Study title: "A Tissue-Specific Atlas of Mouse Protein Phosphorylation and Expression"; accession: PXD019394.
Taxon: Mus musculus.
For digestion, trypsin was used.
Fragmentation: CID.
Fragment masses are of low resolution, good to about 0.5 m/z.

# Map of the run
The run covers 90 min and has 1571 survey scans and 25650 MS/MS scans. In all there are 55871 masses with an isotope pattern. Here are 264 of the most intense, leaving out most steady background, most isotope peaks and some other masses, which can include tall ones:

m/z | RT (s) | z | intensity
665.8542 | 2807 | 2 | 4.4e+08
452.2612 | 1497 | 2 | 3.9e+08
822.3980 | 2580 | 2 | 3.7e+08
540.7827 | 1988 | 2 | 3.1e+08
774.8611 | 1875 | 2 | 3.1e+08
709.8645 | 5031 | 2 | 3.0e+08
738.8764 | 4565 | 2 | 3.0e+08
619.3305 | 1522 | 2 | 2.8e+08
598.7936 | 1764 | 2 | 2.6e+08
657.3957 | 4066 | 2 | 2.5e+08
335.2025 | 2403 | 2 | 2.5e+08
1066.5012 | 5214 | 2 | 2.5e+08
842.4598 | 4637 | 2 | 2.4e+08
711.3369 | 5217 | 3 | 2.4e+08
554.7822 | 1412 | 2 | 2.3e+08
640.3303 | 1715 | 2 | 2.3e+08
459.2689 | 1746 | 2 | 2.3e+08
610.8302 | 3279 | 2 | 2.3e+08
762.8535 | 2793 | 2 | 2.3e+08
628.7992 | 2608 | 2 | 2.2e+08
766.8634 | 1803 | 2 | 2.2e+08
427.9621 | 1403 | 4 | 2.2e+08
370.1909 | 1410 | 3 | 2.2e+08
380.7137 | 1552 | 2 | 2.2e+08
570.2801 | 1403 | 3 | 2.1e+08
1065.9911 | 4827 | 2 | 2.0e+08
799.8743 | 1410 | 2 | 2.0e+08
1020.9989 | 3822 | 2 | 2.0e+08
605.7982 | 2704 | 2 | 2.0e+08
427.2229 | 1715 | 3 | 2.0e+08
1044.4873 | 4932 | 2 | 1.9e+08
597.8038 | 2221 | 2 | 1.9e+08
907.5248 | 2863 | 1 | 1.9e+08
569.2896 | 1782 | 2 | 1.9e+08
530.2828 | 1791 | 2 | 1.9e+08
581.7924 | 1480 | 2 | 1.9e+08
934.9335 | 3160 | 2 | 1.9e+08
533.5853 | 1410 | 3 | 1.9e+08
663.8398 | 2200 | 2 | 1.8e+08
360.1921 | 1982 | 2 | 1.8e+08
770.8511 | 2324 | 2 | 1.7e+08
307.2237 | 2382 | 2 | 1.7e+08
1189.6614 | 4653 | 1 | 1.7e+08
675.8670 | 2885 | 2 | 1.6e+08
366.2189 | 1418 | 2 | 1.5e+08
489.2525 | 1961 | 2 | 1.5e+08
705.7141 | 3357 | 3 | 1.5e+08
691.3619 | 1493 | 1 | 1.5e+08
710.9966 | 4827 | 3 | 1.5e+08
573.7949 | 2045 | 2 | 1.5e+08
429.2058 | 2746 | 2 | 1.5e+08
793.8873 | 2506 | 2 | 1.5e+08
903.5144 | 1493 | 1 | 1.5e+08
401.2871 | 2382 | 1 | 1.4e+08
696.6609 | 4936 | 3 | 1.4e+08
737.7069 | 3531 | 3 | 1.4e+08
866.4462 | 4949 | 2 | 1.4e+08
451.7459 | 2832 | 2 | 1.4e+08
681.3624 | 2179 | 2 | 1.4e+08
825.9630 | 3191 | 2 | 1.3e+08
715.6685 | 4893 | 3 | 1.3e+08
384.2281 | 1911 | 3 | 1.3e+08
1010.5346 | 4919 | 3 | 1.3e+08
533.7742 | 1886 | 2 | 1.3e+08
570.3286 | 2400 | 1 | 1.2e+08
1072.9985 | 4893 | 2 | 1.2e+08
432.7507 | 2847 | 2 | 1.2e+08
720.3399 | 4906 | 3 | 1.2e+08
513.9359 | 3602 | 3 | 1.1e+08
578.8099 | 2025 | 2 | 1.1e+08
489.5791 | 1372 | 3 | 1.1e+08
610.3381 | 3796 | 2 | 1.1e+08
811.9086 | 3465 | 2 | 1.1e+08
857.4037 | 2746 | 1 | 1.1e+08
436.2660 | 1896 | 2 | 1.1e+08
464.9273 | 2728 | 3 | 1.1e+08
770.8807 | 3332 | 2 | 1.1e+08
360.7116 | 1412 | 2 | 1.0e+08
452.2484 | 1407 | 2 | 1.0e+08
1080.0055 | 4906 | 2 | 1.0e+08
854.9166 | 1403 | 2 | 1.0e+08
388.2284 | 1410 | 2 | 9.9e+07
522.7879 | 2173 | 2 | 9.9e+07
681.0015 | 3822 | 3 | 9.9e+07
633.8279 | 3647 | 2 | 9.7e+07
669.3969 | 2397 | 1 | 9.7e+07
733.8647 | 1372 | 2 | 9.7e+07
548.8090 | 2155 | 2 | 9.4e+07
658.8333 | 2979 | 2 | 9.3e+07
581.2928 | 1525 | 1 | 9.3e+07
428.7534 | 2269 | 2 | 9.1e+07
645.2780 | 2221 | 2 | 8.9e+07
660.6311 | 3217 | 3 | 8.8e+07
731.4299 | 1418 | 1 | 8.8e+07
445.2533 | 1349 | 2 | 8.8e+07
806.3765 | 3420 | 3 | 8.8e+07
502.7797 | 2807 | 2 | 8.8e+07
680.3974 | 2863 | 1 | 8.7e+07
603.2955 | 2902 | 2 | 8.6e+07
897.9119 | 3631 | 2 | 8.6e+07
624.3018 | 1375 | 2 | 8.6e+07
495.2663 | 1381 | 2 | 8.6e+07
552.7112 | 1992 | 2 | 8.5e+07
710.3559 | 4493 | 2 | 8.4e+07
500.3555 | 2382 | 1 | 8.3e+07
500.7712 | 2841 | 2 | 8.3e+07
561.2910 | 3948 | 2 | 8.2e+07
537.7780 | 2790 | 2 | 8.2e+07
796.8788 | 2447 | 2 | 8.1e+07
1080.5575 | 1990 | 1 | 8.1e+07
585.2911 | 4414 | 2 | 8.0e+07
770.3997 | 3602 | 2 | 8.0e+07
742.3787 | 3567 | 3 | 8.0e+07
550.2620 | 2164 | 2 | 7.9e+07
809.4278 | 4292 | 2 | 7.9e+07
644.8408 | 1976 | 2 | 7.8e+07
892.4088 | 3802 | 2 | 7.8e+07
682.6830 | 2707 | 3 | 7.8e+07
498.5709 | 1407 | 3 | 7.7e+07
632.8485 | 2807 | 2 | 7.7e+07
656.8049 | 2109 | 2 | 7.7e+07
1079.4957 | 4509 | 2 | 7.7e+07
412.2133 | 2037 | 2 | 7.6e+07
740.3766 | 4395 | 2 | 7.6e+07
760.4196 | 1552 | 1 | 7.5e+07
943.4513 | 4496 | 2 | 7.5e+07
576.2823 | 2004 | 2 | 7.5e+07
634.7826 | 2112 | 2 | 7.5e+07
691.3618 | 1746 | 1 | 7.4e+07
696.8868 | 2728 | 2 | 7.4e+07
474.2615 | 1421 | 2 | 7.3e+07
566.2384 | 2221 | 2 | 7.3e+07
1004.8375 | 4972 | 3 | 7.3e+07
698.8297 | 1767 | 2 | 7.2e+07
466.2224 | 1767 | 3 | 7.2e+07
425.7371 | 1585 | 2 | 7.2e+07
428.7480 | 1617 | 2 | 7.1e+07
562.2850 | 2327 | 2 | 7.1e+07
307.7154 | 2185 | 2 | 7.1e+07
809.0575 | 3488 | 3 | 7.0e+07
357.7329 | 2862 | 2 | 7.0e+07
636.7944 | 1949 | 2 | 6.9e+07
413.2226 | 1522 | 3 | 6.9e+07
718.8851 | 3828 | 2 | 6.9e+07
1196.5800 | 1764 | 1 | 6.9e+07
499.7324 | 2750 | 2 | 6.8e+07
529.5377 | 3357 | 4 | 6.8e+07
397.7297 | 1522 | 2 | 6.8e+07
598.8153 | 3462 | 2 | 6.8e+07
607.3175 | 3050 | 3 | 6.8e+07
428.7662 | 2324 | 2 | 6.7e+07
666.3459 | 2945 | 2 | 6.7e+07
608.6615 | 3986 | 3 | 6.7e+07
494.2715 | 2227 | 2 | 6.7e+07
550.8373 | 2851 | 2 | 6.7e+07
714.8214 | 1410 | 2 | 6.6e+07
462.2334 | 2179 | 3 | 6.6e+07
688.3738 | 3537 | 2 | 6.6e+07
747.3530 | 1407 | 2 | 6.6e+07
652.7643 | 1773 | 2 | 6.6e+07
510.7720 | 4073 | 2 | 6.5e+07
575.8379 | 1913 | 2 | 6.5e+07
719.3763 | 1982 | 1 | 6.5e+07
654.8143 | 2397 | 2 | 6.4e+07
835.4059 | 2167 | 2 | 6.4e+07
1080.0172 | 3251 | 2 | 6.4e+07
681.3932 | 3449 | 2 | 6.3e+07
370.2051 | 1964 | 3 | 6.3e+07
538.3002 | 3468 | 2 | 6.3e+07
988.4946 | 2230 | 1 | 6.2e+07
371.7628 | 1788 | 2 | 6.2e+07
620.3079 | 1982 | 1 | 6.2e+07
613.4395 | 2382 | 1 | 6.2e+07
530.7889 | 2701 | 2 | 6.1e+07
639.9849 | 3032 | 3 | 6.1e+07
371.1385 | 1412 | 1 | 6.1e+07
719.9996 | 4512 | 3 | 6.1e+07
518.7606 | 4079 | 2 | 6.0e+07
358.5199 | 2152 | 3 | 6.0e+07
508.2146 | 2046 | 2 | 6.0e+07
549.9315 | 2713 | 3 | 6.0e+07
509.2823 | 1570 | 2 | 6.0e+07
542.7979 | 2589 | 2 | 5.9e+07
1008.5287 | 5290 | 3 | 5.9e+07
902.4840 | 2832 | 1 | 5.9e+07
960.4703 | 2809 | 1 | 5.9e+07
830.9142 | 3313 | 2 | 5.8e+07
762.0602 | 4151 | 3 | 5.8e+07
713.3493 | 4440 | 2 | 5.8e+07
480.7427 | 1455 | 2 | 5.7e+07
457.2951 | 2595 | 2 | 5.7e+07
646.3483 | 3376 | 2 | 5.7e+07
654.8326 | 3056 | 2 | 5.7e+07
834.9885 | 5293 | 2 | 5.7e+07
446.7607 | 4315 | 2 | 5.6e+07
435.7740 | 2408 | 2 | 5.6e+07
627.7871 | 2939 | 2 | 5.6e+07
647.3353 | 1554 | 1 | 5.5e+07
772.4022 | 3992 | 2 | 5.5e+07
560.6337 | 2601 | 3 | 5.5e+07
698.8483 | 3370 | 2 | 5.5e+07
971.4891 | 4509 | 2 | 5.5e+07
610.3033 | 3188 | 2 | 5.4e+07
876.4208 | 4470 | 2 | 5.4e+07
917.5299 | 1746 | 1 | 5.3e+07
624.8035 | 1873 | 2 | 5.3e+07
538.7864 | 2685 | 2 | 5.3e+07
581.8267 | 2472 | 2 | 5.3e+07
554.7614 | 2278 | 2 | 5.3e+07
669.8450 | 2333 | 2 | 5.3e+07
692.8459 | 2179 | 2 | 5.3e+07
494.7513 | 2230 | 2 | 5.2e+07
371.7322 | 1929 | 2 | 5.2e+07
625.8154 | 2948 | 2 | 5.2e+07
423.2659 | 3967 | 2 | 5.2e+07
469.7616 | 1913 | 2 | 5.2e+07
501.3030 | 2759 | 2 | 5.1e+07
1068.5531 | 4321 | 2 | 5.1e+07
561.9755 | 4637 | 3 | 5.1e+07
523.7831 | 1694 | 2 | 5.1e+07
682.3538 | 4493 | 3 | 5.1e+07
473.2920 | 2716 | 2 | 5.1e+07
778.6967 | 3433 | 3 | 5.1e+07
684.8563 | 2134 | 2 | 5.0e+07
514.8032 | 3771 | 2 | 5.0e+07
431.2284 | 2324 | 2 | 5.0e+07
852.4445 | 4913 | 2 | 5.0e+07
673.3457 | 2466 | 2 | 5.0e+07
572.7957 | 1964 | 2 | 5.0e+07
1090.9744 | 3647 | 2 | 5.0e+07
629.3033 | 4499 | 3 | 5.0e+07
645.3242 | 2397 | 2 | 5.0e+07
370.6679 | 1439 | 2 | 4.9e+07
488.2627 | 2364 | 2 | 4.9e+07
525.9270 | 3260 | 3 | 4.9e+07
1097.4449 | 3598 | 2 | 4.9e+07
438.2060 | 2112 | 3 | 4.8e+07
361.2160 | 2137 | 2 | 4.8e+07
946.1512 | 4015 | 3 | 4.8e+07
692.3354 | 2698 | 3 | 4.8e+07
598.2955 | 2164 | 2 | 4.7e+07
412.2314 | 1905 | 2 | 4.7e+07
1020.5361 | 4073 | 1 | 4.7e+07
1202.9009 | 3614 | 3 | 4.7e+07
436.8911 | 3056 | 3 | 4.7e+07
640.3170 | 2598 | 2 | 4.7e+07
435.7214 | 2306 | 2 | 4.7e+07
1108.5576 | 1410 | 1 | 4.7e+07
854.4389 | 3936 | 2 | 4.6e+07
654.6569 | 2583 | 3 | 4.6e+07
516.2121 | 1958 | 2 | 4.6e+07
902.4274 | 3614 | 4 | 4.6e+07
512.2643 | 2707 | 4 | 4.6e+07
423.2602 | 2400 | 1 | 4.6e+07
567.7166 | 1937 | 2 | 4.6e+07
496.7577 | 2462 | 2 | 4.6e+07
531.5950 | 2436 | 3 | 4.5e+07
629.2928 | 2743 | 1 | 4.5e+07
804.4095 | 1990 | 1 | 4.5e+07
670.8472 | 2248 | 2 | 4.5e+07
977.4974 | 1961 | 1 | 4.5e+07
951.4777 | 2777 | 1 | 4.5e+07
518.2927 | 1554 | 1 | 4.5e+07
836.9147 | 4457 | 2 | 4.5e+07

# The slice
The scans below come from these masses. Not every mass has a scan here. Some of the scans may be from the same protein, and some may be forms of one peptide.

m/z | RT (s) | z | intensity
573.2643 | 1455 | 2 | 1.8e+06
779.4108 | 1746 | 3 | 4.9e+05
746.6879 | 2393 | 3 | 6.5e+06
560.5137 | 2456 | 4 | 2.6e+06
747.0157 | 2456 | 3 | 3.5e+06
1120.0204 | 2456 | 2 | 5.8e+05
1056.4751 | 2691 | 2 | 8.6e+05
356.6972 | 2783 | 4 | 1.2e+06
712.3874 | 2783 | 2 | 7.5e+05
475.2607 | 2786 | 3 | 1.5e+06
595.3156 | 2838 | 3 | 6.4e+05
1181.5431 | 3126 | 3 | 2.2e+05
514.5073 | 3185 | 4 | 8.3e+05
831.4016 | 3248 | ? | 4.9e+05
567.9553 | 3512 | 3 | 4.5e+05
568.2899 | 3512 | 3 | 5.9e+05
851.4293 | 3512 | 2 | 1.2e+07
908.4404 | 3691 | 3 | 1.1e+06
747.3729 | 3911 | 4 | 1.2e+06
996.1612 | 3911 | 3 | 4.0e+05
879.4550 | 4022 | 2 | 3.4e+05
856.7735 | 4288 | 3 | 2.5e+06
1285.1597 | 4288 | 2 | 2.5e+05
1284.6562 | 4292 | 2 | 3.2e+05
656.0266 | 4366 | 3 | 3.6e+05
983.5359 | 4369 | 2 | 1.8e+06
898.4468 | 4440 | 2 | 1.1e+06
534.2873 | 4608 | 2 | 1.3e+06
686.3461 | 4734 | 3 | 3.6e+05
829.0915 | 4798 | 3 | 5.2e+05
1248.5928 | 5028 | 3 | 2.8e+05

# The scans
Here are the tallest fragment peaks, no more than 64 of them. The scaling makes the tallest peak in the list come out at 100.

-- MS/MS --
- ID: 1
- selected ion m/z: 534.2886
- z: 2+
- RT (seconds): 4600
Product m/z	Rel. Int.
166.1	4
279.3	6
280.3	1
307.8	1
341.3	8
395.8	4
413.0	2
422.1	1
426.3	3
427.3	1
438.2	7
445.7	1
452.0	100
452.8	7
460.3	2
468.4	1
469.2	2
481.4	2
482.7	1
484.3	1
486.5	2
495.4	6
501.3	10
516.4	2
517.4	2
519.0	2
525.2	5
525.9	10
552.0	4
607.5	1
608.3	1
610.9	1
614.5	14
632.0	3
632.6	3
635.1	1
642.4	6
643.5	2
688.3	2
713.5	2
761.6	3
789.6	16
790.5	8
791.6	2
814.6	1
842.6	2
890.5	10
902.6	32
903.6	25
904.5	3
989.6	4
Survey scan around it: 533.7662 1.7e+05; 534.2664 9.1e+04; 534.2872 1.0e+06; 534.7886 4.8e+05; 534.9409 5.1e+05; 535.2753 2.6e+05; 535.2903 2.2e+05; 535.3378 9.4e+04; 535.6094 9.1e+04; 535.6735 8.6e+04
Identified fragments: 166.1 -> y1, 279.3 -> y2, 426.3 -> y3, 438.2 -> b4, 495.4 -> b5, 642.4 -> b6, 789.6 -> b7, 902.6 -> b8, 452.0 -> b8^2, 614.5 -> a6, 761.6 -> a7, 643.5 -> b6 iso1, 790.5 -> b7 iso1
Peptide call: RPPSGFFLF (0.99)
Protein: High mobility group protein B3 (Hmgb3, O54879)

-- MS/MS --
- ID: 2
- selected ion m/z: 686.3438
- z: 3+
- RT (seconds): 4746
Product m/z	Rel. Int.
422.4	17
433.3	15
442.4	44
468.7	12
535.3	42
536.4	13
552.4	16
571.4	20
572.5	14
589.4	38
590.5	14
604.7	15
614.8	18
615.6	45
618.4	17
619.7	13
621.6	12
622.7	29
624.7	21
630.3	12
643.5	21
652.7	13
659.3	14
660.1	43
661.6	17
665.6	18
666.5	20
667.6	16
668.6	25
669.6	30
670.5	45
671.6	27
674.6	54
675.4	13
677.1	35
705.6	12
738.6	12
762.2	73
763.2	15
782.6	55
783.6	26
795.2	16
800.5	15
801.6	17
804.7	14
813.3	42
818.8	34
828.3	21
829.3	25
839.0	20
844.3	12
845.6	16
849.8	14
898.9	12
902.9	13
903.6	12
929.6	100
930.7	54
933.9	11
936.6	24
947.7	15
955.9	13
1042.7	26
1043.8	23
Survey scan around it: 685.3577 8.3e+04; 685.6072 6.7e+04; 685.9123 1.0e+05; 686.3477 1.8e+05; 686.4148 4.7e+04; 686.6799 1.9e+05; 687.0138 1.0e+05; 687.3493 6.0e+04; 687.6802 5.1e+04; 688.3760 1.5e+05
Identified fragments: 422.4 -> y3, 535.3 -> y4, 936.6 -> y8, 813.3 -> y14^2, 433.3 -> b4, 659.3 -> b6, 705.6 -> b13^2, 818.8 -> b15^2, 955.9 -> b17^2, 762.2 -> b14^2 or y6, 536.4 -> y4 iso1
Peptide call: LDGFPEEFSVSSNIIQFK (0.90)
Protein: BTB/POZ domain-containing protein KCTD4 (Kctd4, Q9D7X1)

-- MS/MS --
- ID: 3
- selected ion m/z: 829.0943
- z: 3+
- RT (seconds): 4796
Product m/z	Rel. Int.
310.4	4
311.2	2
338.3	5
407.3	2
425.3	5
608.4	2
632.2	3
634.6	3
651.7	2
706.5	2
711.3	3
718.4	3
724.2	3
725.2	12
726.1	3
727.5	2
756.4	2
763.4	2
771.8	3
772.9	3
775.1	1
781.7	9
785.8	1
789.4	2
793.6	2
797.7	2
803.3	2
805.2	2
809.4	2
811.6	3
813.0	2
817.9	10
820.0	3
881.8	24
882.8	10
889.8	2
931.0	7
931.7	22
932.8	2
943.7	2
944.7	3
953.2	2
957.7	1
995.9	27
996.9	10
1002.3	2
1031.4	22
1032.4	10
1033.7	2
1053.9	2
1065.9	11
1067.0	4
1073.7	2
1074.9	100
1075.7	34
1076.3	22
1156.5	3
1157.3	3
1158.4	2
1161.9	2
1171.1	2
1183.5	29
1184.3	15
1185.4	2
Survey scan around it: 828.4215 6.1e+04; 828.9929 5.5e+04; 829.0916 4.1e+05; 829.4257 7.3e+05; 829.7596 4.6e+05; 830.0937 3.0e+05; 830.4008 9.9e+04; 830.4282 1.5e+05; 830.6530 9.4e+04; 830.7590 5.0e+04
Identified fragments: 634.6 -> y6, 943.7 -> y9, 632.2 -> y11^2, 725.2 -> y12^2, 781.7 -> y13^2, 881.8 -> y15^2, 931.0 -> y16^2, 995.9 -> y17^2, 1031.4 -> y18^2, 1074.9 -> y19^2, 1156.5 -> y20^2, 338.3 -> b2, 425.3 -> b3, 1065.9 -> y19-18^2, 706.5 -> b6-18, 811.6 -> b13-18^2, 310.4 -> a2
Peptide call: C[+71.0371]YSAEVVTLWYRPPDVLFGAK (0.90)
Protein: Cyclin-dependent kinase 5 (Cdk5, P49615)

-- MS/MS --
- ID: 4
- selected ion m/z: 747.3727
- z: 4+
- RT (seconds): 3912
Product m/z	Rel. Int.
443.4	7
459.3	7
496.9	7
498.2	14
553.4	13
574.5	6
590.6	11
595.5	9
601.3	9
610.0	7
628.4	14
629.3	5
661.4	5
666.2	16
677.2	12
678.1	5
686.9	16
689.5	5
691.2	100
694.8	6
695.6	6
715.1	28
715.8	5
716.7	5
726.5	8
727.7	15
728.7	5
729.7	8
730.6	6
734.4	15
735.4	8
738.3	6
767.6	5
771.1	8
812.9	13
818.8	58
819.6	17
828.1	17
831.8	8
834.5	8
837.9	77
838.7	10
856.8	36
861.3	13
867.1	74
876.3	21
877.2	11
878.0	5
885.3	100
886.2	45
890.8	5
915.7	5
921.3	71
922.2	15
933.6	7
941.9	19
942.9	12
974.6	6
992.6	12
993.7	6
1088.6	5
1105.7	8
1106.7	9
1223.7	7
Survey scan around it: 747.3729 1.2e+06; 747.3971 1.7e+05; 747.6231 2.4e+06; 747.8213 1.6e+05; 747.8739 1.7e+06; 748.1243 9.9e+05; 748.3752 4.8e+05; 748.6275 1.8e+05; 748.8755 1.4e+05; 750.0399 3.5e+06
Identified fragments: 595.5 -> y10^2, 677.2 -> y11^2, 727.7 -> y12^2, 771.1 -> y13^2, 828.1 -> y14^2, 856.8 -> y15^2, 885.3 -> y16^2, 590.6 -> y16^3, 941.9 -> y17^2, 837.9 -> y23^3, 921.3 -> y25^3, 992.6 -> b9, 767.6 -> b15^2, 459.3 -> b4-18, 715.1 -> b14-18^2 or y19^3, 818.8 -> y22^3 or y14-18^2, 993.7 -> b9 iso1
Peptide call: EPYSGPTLFLLGGNSTYVQPSHHSEIR (0.98)
Protein: sn-1-specific diacylglycerol lipase ABHD11 (Abhd11, Q8K4F5)

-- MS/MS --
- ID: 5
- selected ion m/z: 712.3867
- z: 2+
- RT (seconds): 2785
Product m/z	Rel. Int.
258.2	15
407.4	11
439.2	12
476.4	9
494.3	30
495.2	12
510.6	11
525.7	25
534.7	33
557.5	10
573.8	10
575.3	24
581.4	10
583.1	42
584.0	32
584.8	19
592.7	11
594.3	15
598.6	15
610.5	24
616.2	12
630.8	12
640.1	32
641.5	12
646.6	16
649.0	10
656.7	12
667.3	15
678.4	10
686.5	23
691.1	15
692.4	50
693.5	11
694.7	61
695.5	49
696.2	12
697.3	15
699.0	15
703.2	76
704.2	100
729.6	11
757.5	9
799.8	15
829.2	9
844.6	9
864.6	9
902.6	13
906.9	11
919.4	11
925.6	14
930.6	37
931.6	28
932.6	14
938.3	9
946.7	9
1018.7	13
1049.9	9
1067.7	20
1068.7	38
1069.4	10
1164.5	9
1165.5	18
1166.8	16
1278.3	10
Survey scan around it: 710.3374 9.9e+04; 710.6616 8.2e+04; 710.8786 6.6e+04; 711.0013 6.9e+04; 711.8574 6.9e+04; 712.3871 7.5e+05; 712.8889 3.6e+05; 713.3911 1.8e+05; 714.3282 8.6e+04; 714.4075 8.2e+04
Identified fragments: 407.4 -> y3, 930.6 -> y8, 1067.7 -> y9, 534.7 -> y9^2, 1166.8 -> y10, 258.2 -> b3, 494.3 -> b5, 581.4 -> b6, 1164.5 -> b11, 583.1 -> b11^2, 476.4 -> b5-18, 678.4 -> b7-18, 703.2 -> parent-18^2, 495.2 -> b5 iso1, 931.6 -> y8 iso1
Peptide call: GSIVHSDALHFIK (0.98)
Protein: BTB/POZ domain-containing protein KCTD4 (Kctd4, Q9D7X1)

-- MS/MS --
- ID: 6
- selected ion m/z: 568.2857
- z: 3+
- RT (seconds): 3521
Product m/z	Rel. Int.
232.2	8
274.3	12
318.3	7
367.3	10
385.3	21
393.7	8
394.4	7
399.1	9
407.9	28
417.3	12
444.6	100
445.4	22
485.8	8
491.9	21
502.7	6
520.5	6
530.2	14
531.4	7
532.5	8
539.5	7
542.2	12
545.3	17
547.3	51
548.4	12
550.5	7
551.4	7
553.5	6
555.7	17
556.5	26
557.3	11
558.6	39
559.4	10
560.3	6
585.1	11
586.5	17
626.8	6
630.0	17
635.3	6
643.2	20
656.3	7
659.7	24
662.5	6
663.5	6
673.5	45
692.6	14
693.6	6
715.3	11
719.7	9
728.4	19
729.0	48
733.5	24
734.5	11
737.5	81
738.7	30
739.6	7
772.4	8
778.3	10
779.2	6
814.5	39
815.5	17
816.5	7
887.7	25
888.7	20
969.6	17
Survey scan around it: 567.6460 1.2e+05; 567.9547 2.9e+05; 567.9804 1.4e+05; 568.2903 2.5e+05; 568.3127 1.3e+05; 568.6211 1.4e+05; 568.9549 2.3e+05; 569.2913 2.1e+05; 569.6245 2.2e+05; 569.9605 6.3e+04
Identified fragments: 547.3 -> y5, 274.3 -> y5^2, 733.5 -> y6, 659.7 -> y11^2, 385.3 -> b4, 969.6 -> b9, 626.8 -> b11^2, 662.5 -> b12^2, 715.3 -> y6-18, 551.4 -> y9-18^2, 367.3 -> b4-18 or y6^2, 548.4 -> y5 iso1, 734.5 -> y6 iso1
Peptide call: LLGTPTEEQWPAMTK selected as M+1 (0.55) or LLGTPTEEQ[+0.9840]WPAMTK (0.10)
The extra dalton could be deamidation or an isotope peak.
Protein: Cyclin-dependent kinase 5 (Cdk5, P49615), if the peptide is right

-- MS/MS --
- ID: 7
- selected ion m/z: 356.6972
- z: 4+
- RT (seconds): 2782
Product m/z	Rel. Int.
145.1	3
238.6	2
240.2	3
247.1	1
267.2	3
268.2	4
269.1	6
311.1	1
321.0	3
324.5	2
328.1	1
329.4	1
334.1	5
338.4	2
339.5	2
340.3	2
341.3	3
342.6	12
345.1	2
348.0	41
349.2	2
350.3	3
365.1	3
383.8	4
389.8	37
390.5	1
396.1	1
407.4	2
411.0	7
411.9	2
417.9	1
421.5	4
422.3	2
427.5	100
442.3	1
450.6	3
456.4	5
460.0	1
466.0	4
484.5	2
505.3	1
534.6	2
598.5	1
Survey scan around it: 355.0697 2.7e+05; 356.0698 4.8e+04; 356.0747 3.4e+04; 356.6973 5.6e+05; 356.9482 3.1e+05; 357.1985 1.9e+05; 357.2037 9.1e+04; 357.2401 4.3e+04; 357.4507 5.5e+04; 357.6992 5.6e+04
Identified fragments: 407.4 -> y3, 466.0 -> y8^2, 389.8 -> y10^3, 427.5 -> y11^3, 145.1 -> b2, 240.2 -> b3-18
Peptide call: GSIVHSDALHFIK (0.99)
Protein: BTB/POZ domain-containing protein KCTD4 (Kctd4, Q9D7X1)

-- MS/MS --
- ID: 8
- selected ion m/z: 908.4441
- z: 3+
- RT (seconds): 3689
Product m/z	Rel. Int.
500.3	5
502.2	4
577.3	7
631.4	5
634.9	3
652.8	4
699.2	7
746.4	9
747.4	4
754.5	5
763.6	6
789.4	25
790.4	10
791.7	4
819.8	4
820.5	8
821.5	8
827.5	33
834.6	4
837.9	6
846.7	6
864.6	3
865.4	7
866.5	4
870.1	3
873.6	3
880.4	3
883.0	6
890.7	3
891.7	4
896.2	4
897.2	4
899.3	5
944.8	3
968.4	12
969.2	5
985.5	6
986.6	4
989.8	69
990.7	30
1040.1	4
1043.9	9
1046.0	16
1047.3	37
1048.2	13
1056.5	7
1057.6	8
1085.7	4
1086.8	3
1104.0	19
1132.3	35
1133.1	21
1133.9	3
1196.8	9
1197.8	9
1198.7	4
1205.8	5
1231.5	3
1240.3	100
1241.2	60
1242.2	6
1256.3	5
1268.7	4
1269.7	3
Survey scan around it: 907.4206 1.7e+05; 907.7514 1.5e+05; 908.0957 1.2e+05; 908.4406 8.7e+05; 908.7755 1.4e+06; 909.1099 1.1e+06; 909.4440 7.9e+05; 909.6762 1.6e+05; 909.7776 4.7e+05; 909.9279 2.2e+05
Identified fragments: 577.3 -> y5, 789.4 -> y7, 985.5 -> y9, 1056.5 -> y10, 1268.7 -> y12, 634.9 -> y12^2, 763.6 -> y14^2, 989.8 -> y18^2, 1047.3 -> y19^2, 1104.0 -> y20^2, 1132.3 -> y21^2, 1196.8 -> y22^2, 1240.3 -> y23^2, 827.5 -> y23^3, 631.4 -> b6, 746.4 -> b7, 1085.7 -> b10, 834.6 -> b15^2, 870.1 -> b16^2, 821.5 -> y23-18^3 or y23-17^3, 968.4 -> b18^2 or y9-17, 747.4 -> b7 iso1, 790.4 -> y7 iso1, 986.6 -> y9 iso1, 1269.7 -> y12 iso1
Peptide call: MISEGLDPELLEKPDAPVPN[+0.9840]GESER (0.95)
Protein: WASH complex subunit 3 (Washc3, Q9CR27)

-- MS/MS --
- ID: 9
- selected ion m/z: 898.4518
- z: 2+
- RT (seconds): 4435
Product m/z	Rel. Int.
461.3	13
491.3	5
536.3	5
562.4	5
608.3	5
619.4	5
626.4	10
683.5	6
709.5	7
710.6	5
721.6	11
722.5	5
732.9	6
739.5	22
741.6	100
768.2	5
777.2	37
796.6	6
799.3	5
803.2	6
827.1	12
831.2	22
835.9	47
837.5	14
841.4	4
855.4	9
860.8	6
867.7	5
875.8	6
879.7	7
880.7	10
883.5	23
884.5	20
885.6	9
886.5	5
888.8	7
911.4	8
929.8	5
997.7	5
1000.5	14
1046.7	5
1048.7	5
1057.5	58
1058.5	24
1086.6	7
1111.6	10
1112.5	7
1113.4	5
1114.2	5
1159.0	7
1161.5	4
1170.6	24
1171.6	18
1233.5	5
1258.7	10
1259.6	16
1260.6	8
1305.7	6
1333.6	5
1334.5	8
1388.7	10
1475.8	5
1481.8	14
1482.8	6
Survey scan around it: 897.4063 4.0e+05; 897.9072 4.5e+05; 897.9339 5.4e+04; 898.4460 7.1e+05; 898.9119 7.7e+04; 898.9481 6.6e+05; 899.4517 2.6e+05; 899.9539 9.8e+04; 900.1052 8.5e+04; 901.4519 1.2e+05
Identified fragments: 491.3 -> y4, 619.4 -> y5, 837.5 -> y7, 1000.5 -> y8, 1057.5 -> y9, 1170.6 -> y10, 1481.8 -> y13, 741.6 -> y13^2, 777.2 -> y14^2, 626.4 -> b6, 739.5 -> b7, 796.6 -> b8, 1046.7 -> b10, 1305.7 -> b12, 1475.8 -> b14, 608.3 -> b6-18, 721.6 -> b7-18, 722.5 -> b7-18 iso1, 1058.5 -> y9 iso1, 1171.6 -> y10 iso1, 1482.8 -> y13 iso1
Peptide call: GWAPTLIGYSMQGLC[+71.0371]K (0.75)
Protein: Solute carrier family 25 member 3 (Slc25a3, Q8VEM8), if the peptide is right

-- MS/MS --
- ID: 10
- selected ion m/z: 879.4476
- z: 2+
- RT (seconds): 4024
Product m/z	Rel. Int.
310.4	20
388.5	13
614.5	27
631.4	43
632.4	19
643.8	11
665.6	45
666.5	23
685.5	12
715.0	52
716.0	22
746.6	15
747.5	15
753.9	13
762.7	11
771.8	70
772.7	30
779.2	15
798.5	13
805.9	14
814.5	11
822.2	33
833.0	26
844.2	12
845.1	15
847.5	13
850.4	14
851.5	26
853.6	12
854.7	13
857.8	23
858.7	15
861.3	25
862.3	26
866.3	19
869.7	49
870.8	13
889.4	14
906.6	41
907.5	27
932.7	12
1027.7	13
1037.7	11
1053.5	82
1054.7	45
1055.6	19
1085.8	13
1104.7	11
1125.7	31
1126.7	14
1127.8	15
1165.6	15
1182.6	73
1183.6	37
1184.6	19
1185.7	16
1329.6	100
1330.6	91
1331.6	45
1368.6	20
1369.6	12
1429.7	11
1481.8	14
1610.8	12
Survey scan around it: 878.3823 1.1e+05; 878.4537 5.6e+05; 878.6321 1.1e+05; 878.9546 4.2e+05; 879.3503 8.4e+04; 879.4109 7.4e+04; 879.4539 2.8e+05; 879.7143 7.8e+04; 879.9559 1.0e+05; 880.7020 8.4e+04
Identified fragments: 388.5 -> y3, 747.5 -> y6, 907.5 -> y7, 1183.6 -> y9, 1429.7 -> y11, 1125.7 -> b9, 1610.8 -> b13, 614.5 -> y5-18, 310.4 -> b3-18, 685.5 -> b6-18, 869.7 -> parent-18^2, 1126.7 -> b9 iso1, 1184.6 -> y9 iso1
Peptide call: LTLVFEFC[+57.0215]DQ[+0.9840]DLKK selected as M+1 (0.75) or LTLVFEFC[+57.0215]DQDLKK selected as M+2 (0.15)
The extra dalton could be deamidation or an isotope peak.
Protein: Cyclin-dependent kinase 5 (Cdk5, P49615)

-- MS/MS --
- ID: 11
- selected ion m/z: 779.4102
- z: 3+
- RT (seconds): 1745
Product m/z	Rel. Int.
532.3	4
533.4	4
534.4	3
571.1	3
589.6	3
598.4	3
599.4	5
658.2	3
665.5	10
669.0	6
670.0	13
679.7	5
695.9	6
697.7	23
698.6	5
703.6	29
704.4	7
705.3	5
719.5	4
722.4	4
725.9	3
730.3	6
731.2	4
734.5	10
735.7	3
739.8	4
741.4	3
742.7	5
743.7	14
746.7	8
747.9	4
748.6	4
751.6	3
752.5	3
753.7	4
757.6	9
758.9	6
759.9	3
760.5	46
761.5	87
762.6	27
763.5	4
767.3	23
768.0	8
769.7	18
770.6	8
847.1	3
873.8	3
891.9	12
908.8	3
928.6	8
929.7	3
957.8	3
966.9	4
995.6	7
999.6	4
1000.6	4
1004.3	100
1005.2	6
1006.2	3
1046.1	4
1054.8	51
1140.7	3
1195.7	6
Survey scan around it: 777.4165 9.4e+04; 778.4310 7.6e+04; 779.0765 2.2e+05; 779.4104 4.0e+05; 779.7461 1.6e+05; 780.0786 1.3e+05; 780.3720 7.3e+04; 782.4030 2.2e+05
Identified fragments: 928.6 -> y9, 999.6 -> y10, 1195.7 -> y12, 891.9 -> y17^2, 1004.3 -> y19^2, 670.0 -> y19^3, 1054.8 -> y20^2, 1140.7 -> b10, 757.6 -> y7-17, 703.6 -> y6 or y20^3, 929.7 -> y9 iso1
Peptide call: VQTPQSPHQHPVAPGAIADKEK selected as M+1 (0.99)
Protein: IQ motif and SEC7 domain-containing protein 3 (Iqsec3, Q3TES0)

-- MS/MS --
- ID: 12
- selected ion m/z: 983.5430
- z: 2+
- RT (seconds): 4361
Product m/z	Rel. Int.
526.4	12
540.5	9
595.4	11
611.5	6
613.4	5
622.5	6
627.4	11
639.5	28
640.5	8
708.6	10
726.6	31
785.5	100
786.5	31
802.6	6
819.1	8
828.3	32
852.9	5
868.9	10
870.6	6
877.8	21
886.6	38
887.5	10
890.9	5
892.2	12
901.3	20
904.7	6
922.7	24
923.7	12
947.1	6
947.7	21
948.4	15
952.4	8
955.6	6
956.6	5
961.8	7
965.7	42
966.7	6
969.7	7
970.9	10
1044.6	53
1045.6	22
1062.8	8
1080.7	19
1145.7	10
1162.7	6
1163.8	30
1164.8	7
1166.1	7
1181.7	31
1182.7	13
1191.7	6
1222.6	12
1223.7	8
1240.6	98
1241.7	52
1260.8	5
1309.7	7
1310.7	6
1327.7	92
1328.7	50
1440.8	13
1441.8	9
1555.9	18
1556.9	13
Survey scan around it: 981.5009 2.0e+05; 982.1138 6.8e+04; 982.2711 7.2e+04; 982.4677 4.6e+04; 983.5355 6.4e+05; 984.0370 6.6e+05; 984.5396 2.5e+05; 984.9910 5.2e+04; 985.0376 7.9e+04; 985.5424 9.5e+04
Identified fragments: 785.5 -> y8, 886.6 -> y9, 1044.6 -> y11, 1240.6 -> y13, 1327.7 -> y14, 1440.8 -> y15, 1555.9 -> y16, 828.3 -> y17^2, 877.8 -> y18^2, 526.4 -> b5, 639.5 -> b6, 726.6 -> b7, 922.7 -> b9, 1080.7 -> b11, 1181.7 -> b12, 901.3 -> b19^2, 613.4 -> y6-18, 969.7 -> y10-18, 1309.7 -> y14-18, 819.1 -> y17-18^2, 708.6 -> b7-18, 904.7 -> b9-18, 961.8 -> b10-18, 1062.8 -> b11-18, 1163.8 -> b12-18, 1260.8 -> b13-18, 611.5 -> a6, 640.5 -> b6 iso1, 786.5 -> y8 iso1, 887.5 -> y9 iso1, 923.7 -> b9 iso1, 1045.6 -> y11 iso1, 1182.7 -> b12 iso1, 1241.7 -> y13 iso1, 1310.7 -> y14-18 iso1, 1328.7 -> y14 iso1, 1441.8 -> y15 iso1, 1556.9 -> y16 iso1
Peptide call: LVVVDISPVGTTPGSHIGAF (0.99)
Protein: sn-1-specific diacylglycerol lipase ABHD11 (Abhd11, Q8K4F5)

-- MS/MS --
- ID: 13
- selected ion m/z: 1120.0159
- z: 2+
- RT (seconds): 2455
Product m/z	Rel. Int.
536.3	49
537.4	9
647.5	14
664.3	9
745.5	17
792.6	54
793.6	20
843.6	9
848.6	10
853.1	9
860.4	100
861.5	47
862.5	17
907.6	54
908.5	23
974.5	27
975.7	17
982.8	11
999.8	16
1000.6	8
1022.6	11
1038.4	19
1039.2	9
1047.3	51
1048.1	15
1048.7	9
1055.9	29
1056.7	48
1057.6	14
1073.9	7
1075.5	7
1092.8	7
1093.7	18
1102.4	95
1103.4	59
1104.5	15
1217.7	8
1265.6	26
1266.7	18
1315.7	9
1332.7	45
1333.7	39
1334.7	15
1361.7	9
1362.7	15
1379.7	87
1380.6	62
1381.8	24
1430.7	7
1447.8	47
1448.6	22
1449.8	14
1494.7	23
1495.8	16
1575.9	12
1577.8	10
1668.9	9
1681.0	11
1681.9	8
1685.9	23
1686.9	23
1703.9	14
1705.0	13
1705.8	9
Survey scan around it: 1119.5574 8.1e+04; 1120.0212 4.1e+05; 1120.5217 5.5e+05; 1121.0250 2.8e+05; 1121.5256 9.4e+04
Identified fragments: 536.3 -> y4, 664.3 -> y5, 792.6 -> y6, 907.6 -> y7, 1022.6 -> y8, 1093.7 -> y9, 1265.6 -> y11, 1379.7 -> y12, 1494.7 -> y13, 745.5 -> b6, 860.4 -> b7, 974.5 -> b8, 1217.7 -> b11, 1332.7 -> b12, 1447.8 -> b13, 1575.9 -> b14, 1703.9 -> b15, 647.5 -> y5-17, 1361.7 -> y12-18, 1362.7 -> y12-17, 1315.7 -> b12-17, 1430.7 -> b13-17, 1685.9 -> b15-18, 1047.3 -> b18^2 or y18-18^2, 537.4 -> y4 iso1, 793.6 -> y6 iso1, 861.5 -> b7 iso1, 908.5 -> y7 iso1, 975.7 -> b8 iso1, 1266.7 -> y11 iso1, 1333.7 -> b12 iso1, 1380.6 -> y12 iso1, 1448.6 -> b13 iso1, 1495.8 -> y13 iso1, 1705.0 -> b15 iso1
Peptide call: KLGEMWN[+0.9840]NTAADDKQPYEK (0.98)
Protein: High mobility group protein B1 (Hmgb1, P63158)

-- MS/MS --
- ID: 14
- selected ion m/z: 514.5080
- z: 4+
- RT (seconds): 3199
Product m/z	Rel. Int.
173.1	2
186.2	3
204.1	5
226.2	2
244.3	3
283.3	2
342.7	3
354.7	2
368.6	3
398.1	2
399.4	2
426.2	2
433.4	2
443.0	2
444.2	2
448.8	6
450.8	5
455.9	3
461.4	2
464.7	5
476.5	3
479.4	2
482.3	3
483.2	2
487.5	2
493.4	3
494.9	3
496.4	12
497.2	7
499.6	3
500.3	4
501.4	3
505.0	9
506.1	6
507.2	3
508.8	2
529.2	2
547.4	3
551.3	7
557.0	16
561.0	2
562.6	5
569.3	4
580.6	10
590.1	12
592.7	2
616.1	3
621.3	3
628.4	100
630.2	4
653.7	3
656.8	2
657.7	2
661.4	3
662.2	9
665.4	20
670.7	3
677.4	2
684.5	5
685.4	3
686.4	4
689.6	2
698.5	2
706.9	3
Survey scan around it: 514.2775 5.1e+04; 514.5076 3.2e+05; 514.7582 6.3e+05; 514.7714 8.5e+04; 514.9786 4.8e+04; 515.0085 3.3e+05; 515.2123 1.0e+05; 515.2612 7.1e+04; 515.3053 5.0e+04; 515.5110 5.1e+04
Identified fragments: none
Peptide call: unknown

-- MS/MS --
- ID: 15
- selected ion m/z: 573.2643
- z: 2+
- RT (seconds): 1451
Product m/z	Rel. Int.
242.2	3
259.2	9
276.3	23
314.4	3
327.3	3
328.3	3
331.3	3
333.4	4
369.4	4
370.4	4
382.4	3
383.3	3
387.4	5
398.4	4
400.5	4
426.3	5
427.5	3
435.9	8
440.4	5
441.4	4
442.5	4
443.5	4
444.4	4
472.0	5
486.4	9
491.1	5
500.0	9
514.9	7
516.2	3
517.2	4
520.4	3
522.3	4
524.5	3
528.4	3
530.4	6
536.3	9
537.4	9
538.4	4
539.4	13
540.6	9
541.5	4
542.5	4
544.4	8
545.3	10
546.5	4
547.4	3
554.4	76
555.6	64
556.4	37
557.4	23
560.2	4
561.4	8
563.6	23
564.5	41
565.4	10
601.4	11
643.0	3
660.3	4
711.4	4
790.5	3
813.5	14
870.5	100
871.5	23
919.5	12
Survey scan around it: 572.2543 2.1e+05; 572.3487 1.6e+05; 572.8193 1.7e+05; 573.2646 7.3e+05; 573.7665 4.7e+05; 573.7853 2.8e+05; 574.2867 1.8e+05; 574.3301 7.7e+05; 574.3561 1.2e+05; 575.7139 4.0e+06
Identified fragments: none
Peptide call: none found

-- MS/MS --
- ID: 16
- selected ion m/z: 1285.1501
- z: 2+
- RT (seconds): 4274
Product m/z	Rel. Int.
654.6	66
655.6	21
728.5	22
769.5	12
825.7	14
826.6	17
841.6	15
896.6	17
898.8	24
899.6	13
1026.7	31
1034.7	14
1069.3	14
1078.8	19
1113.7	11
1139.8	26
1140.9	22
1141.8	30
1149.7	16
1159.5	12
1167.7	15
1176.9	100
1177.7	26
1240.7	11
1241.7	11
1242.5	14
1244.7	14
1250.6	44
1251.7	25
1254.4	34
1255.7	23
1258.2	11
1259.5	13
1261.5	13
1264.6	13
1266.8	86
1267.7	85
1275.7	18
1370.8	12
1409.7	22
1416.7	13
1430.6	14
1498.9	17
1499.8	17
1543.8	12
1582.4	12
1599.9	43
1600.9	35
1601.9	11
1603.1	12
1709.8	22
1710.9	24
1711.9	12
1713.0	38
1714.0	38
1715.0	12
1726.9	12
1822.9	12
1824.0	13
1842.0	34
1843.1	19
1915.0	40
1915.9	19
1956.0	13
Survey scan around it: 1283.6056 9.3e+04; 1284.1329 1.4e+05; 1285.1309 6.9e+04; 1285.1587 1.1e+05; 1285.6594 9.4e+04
Identified fragments: 654.6 -> y6, 769.5 -> y7, 898.8 -> y8, 1026.7 -> y9, 1139.8 -> y10, 1254.4 -> y11, 1498.9 -> y13, 1599.9 -> y14, 1713.0 -> y15, 1842.0 -> y16, 728.5 -> b7, 1430.6 -> b13, 1543.8 -> b14, 1141.8 -> b21^2, 1956.0 -> b18-17, 655.6 -> y6 iso1, 899.6 -> y8 iso1, 1140.9 -> y10 iso1, 1499.8 -> y13 iso1, 1600.9 -> y14 iso1, 1714.0 -> y15 iso1, 1843.1 -> y16 iso1
Peptide call: SEPTQ[+0.9840]ALELTEDDIKEDGIVPLR (0.50)
Protein: Thioredoxin-like protein 1 (Txnl1, Q8CDN6), if the peptide is right

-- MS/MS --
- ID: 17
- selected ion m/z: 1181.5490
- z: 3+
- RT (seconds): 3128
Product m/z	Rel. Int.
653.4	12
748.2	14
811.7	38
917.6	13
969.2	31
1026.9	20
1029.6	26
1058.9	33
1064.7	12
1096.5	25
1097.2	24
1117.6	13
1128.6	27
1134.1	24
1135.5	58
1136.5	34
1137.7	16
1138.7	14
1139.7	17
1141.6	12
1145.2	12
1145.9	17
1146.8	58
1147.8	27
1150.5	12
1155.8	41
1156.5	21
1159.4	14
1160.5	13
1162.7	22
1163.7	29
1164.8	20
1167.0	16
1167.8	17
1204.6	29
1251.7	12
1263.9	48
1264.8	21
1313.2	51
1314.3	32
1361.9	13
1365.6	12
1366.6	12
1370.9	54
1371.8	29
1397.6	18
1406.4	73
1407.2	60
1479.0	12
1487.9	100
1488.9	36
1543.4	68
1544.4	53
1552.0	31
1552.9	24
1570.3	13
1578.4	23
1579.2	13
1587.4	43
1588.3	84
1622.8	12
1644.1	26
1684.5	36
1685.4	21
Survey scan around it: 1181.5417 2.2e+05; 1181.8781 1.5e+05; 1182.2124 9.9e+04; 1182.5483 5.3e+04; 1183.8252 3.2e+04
Identified fragments: 1251.7 -> y13, 1366.6 -> y14, 1622.8 -> y16, 969.2 -> y19^2, 1026.9 -> y20^2, 1155.8 -> y22^2, 1263.9 -> y24^2, 1370.9 -> y26^2, 1406.4 -> y27^2, 1487.9 -> y28^2, 1552.0 -> y29^2, 1587.4 -> y30^2, 1058.9 -> y30^3, 1644.1 -> y31^2, 917.6 -> b9, 1117.6 -> b11, 1146.8 -> b21^2, 1684.5 -> b33^2, 1397.6 -> b27^2 or y27-18^2
Peptide call: AALLAQYADVTDEEDEADKKDDAGASTAN[+0.9840]VSSDR (0.60) or AALLAQYADVTDEEDEADKKDDAGASTANVSSDR selected as M+1 (0.30)
The extra dalton could be deamidation or an isotope peak.
Protein: Coiled-coil domain-containing protein 43 (Ccdc43, Q9CR29)

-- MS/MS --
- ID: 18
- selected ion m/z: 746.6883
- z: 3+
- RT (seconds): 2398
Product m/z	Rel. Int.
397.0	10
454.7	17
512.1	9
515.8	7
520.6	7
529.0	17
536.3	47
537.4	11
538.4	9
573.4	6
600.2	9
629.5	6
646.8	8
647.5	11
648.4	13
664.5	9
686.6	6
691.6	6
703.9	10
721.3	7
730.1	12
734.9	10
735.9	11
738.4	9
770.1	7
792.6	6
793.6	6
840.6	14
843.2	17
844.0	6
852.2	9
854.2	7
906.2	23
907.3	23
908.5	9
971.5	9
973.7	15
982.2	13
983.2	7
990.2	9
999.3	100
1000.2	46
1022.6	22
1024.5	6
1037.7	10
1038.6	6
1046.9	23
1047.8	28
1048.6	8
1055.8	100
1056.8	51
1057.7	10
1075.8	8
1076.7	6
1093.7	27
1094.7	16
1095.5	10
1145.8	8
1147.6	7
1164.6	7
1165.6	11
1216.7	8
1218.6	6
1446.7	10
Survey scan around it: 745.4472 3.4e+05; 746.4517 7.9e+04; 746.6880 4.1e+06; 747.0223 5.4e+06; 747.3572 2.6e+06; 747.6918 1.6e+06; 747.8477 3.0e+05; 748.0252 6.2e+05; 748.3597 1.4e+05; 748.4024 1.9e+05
Compared with scan 13, this peptide measures about 0.97 Da lighter. The peaks in common include scan 13's y4, y5, y6, y8 and y9.
Identified fragments: 536.3 -> y4, 664.5 -> y5, 792.6 -> y6, 397.0 -> y6^2, 1022.6 -> y8, 512.1 -> y8^2, 1093.7 -> y9, 1164.6 -> y10, 840.6 -> y14^2, 906.2 -> y15^2, 999.3 -> y17^2, 1055.8 -> y18^2, 1145.8 -> b10, 573.4 -> b10^2, 1216.7 -> b11, 1446.7 -> b13, 852.2 -> b15^2, 982.2 -> b17^2, 1147.6 -> y10-17, 990.2 -> y17-18^2, 529.0 -> b9-18^2, 843.2 -> b15-18^2, 1037.7 -> b18-18^2, 454.7 -> y7^2 or y12-18^3, 647.5 -> y16^3 or y5-17, 973.7 -> b8 or b17-17^2, 1046.9 -> b18^2 or y18-18^2, 537.4 -> y4 iso1, 1094.7 -> y9 iso1
Peptide call: KLGEMWNNTAADDKQPYEK (0.99)
Protein: High mobility group protein B1 (Hmgb1, P63158)

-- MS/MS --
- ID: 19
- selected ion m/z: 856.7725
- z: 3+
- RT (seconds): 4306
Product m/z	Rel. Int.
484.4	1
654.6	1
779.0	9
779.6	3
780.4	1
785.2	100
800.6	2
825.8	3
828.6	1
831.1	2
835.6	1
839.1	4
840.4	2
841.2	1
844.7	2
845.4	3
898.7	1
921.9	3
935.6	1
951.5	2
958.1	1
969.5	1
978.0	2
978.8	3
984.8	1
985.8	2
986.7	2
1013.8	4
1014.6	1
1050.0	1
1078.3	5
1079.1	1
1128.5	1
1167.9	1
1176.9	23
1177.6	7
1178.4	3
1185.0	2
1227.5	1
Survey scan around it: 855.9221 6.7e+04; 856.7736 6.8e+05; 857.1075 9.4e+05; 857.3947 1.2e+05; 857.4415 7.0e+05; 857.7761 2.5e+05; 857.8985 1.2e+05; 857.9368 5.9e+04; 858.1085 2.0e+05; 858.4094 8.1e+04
Identified fragments: 921.9 -> y16^2, 1013.8 -> y18^2, 1176.9 -> y21^2, 785.2 -> y21^3, 779.0 -> y21-18^3
Peptide call: SEPTQALELTEDDIKEDGIVPLR (0.90)
Protein: Thioredoxin-like protein 1 (Txnl1, Q8CDN6)

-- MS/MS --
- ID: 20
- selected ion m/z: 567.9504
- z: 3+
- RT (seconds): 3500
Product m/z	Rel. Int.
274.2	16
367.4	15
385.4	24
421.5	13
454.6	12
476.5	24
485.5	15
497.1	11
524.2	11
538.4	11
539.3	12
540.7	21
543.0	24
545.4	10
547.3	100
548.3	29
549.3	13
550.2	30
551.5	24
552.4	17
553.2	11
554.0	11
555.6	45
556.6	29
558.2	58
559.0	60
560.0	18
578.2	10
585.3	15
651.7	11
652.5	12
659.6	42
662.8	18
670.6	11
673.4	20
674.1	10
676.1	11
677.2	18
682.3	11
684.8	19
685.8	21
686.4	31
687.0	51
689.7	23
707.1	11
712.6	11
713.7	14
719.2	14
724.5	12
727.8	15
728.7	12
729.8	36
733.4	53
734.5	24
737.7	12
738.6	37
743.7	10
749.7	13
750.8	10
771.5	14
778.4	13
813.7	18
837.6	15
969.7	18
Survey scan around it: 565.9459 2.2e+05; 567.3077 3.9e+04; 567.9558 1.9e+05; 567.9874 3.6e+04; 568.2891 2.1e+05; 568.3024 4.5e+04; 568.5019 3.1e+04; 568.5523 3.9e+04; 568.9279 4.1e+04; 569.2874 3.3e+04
Identified fragments: 547.3 -> y5, 733.4 -> y6, 659.6 -> y11^2, 738.6 -> y13^2, 385.4 -> b4, 712.6 -> b7, 421.5 -> b8^2, 969.7 -> b9, 485.5 -> b9^2, 662.8 -> b12^2, 778.4 -> b14^2, 367.4 -> y6^2 or b4-18, 548.3 -> y5 iso1, 734.5 -> y6 iso1
Peptide call: LLGTPTEEQWPAMTK (0.90)
Protein: Cyclin-dependent kinase 5 (Cdk5, P49615)

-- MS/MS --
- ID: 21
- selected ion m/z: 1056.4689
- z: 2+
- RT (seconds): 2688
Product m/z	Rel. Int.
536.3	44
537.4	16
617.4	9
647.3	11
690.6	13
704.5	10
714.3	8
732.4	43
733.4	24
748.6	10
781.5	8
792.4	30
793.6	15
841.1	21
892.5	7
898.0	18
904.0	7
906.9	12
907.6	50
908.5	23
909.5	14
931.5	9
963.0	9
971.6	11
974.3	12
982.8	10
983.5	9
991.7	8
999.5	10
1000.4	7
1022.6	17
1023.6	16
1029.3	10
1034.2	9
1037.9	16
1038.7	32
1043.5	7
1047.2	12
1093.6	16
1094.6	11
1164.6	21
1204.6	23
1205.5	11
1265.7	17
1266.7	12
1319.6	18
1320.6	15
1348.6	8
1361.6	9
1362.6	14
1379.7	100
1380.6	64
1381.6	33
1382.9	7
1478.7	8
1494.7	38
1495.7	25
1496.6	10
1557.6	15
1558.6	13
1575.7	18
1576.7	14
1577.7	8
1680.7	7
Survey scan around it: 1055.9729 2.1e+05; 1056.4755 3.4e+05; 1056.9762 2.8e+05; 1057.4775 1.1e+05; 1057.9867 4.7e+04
Identified fragments: 536.3 -> y4, 792.4 -> y6, 907.6 -> y7, 1022.6 -> y8, 1093.6 -> y9, 1164.6 -> y10, 1265.7 -> y11, 1379.7 -> y12, 690.6 -> y12^2, 1494.7 -> y13, 1680.7 -> y14, 841.1 -> y14^2, 999.5 -> y17^2, 617.4 -> b5, 732.4 -> b6, 1204.6 -> b11, 1319.6 -> b12, 1575.7 -> b14, 647.3 -> y5-17, 1361.6 -> y12-18, 1362.6 -> y12-17, 714.3 -> b6-18, 1047.2 -> parent-18^2, 537.4 -> y4 iso1, 733.4 -> b6 iso1, 793.6 -> y6 iso1, 908.5 -> y7 iso1, 1094.6 -> y9 iso1, 1205.5 -> b11 iso1, 1266.7 -> y11 iso1, 1320.6 -> b12 iso1, 1380.6 -> y12 iso1, 1495.7 -> y13 iso1, 1576.7 -> b14 iso1
Peptide call: LGEMWN[+0.9840]NTAADDKQPYEK selected as M+1 (0.80) or LGEMWN[+0.9840]N[+0.9840]TAADDKQPYEK (0.05)
The extra dalton could be deamidation or an isotope peak.
Protein: High mobility group protein B1 (Hmgb1, P63158)

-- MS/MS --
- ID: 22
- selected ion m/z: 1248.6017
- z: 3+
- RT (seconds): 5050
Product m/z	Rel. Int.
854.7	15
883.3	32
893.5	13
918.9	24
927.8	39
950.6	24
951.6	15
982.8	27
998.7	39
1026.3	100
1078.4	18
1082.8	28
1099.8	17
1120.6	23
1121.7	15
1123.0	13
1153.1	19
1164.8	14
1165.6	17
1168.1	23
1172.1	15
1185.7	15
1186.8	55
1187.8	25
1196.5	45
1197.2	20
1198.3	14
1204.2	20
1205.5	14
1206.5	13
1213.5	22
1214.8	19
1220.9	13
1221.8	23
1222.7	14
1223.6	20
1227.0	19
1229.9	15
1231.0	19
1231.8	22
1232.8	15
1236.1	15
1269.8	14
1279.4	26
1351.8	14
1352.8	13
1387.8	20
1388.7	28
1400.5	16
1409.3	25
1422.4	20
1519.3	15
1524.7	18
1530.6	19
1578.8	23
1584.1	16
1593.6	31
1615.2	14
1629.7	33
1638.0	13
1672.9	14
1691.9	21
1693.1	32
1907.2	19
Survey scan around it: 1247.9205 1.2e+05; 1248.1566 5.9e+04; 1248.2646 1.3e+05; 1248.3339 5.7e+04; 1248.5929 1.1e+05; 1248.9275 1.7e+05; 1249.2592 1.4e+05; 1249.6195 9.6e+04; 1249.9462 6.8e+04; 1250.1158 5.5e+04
Identified fragments: none
Peptide call: no confident match

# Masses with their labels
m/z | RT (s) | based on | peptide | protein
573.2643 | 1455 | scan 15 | unknown | -
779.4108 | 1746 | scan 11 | VQTPQSPHQHPVAPGAIADKEK selected as M+1 | Iqsec3
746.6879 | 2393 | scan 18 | KLGEMWNNTAADDKQPYEK | Hmgb1
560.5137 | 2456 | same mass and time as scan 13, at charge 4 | KLGEMWN[+0.9840]NTAADDKQPYEK | Hmgb1
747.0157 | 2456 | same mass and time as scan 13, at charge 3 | KLGEMWN[+0.9840]NTAADDKQPYEK | Hmgb1
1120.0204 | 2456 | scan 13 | KLGEMWN[+0.9840]NTAADDKQPYEK | Hmgb1
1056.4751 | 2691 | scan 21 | LGEMWN[+0.9840]NTAADDKQPYEK selected as M+1 (uncertain) | Hmgb1
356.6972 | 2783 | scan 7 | GSIVHSDALHFIK | Kctd4
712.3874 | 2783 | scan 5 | GSIVHSDALHFIK | Kctd4
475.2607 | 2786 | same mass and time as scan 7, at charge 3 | GSIVHSDALHFIK | Kctd4
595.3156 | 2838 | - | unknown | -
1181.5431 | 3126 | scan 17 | AALLAQYADVTDEEDEADKKDDAGASTAN[+0.9840]VSSDR (uncertain) | Ccdc43
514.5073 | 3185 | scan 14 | unknown | -
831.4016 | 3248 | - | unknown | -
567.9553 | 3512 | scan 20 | LLGTPTEEQWPAMTK | Cdk5
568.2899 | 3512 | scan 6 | LLGTPTEEQWPAMTK selected as M+1 (uncertain) | Cdk5, if the peptide is right
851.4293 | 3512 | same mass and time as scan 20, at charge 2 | LLGTPTEEQWPAMTK | Cdk5
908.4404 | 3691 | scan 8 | MISEGLDPELLEKPDAPVPN[+0.9840]GESER | Washc3
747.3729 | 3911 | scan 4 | EPYSGPTLFLLGGNSTYVQPSHHSEIR | Abhd11
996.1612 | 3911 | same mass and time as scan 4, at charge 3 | EPYSGPTLFLLGGNSTYVQPSHHSEIR | Abhd11
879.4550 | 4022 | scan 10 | LTLVFEFC[+57.0215]DQ[+0.9840]DLKK selected as M+1 (uncertain) | Cdk5
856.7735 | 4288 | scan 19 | SEPTQALELTEDDIKEDGIVPLR | Txnl1
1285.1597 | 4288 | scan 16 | SEPTQ[+0.9840]ALELTEDDIKEDGIVPLR (uncertain) | Txnl1, if the peptide is right
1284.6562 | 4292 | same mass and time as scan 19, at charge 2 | SEPTQALELTEDDIKEDGIVPLR | Txnl1
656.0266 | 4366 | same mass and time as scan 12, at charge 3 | LVVVDISPVGTTPGSHIGAF | Abhd11
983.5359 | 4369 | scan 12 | LVVVDISPVGTTPGSHIGAF | Abhd11
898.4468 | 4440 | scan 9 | GWAPTLIGYSMQGLC[+71.0371]K (uncertain) | Slc25a3, if the peptide is right
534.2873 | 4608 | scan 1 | RPPSGFFLF | Hmgb3
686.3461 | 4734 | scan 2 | LDGFPEEFSVSSNIIQFK | Kctd4
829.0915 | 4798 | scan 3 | C[+71.0371]YSAEVVTLWYRPPDVLFGAK | Cdk5
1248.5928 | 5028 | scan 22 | unknown | -

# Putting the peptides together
- Scans 2, 5 and 7: 2 peptides of BTB/POZ domain-containing protein KCTD4 (Kctd4, Q9D7X1). These scans cover residues 180-197 and 247-259 of its 259 residues.
- Scans 3, 10 and 20: 3 peptides of Cyclin-dependent kinase 5 (Cdk5, P49615). These scans cover residues 76-89, 157-177 and 218-232 of its 292 residues. Scan 6 may belong here too.
- Scans 4 and 12: 2 peptides of sn-1-specific diacylglycerol lipase ABHD11 (Abhd11, Q8K4F5). These scans cover residues 153-172 and 246-272 of its 307 residues.
- Scans 13, 18 and 21: 2 peptides of High mobility group protein B1 (Hmgb1, P63158). These scans cover residues 128-146 of its 215 residues.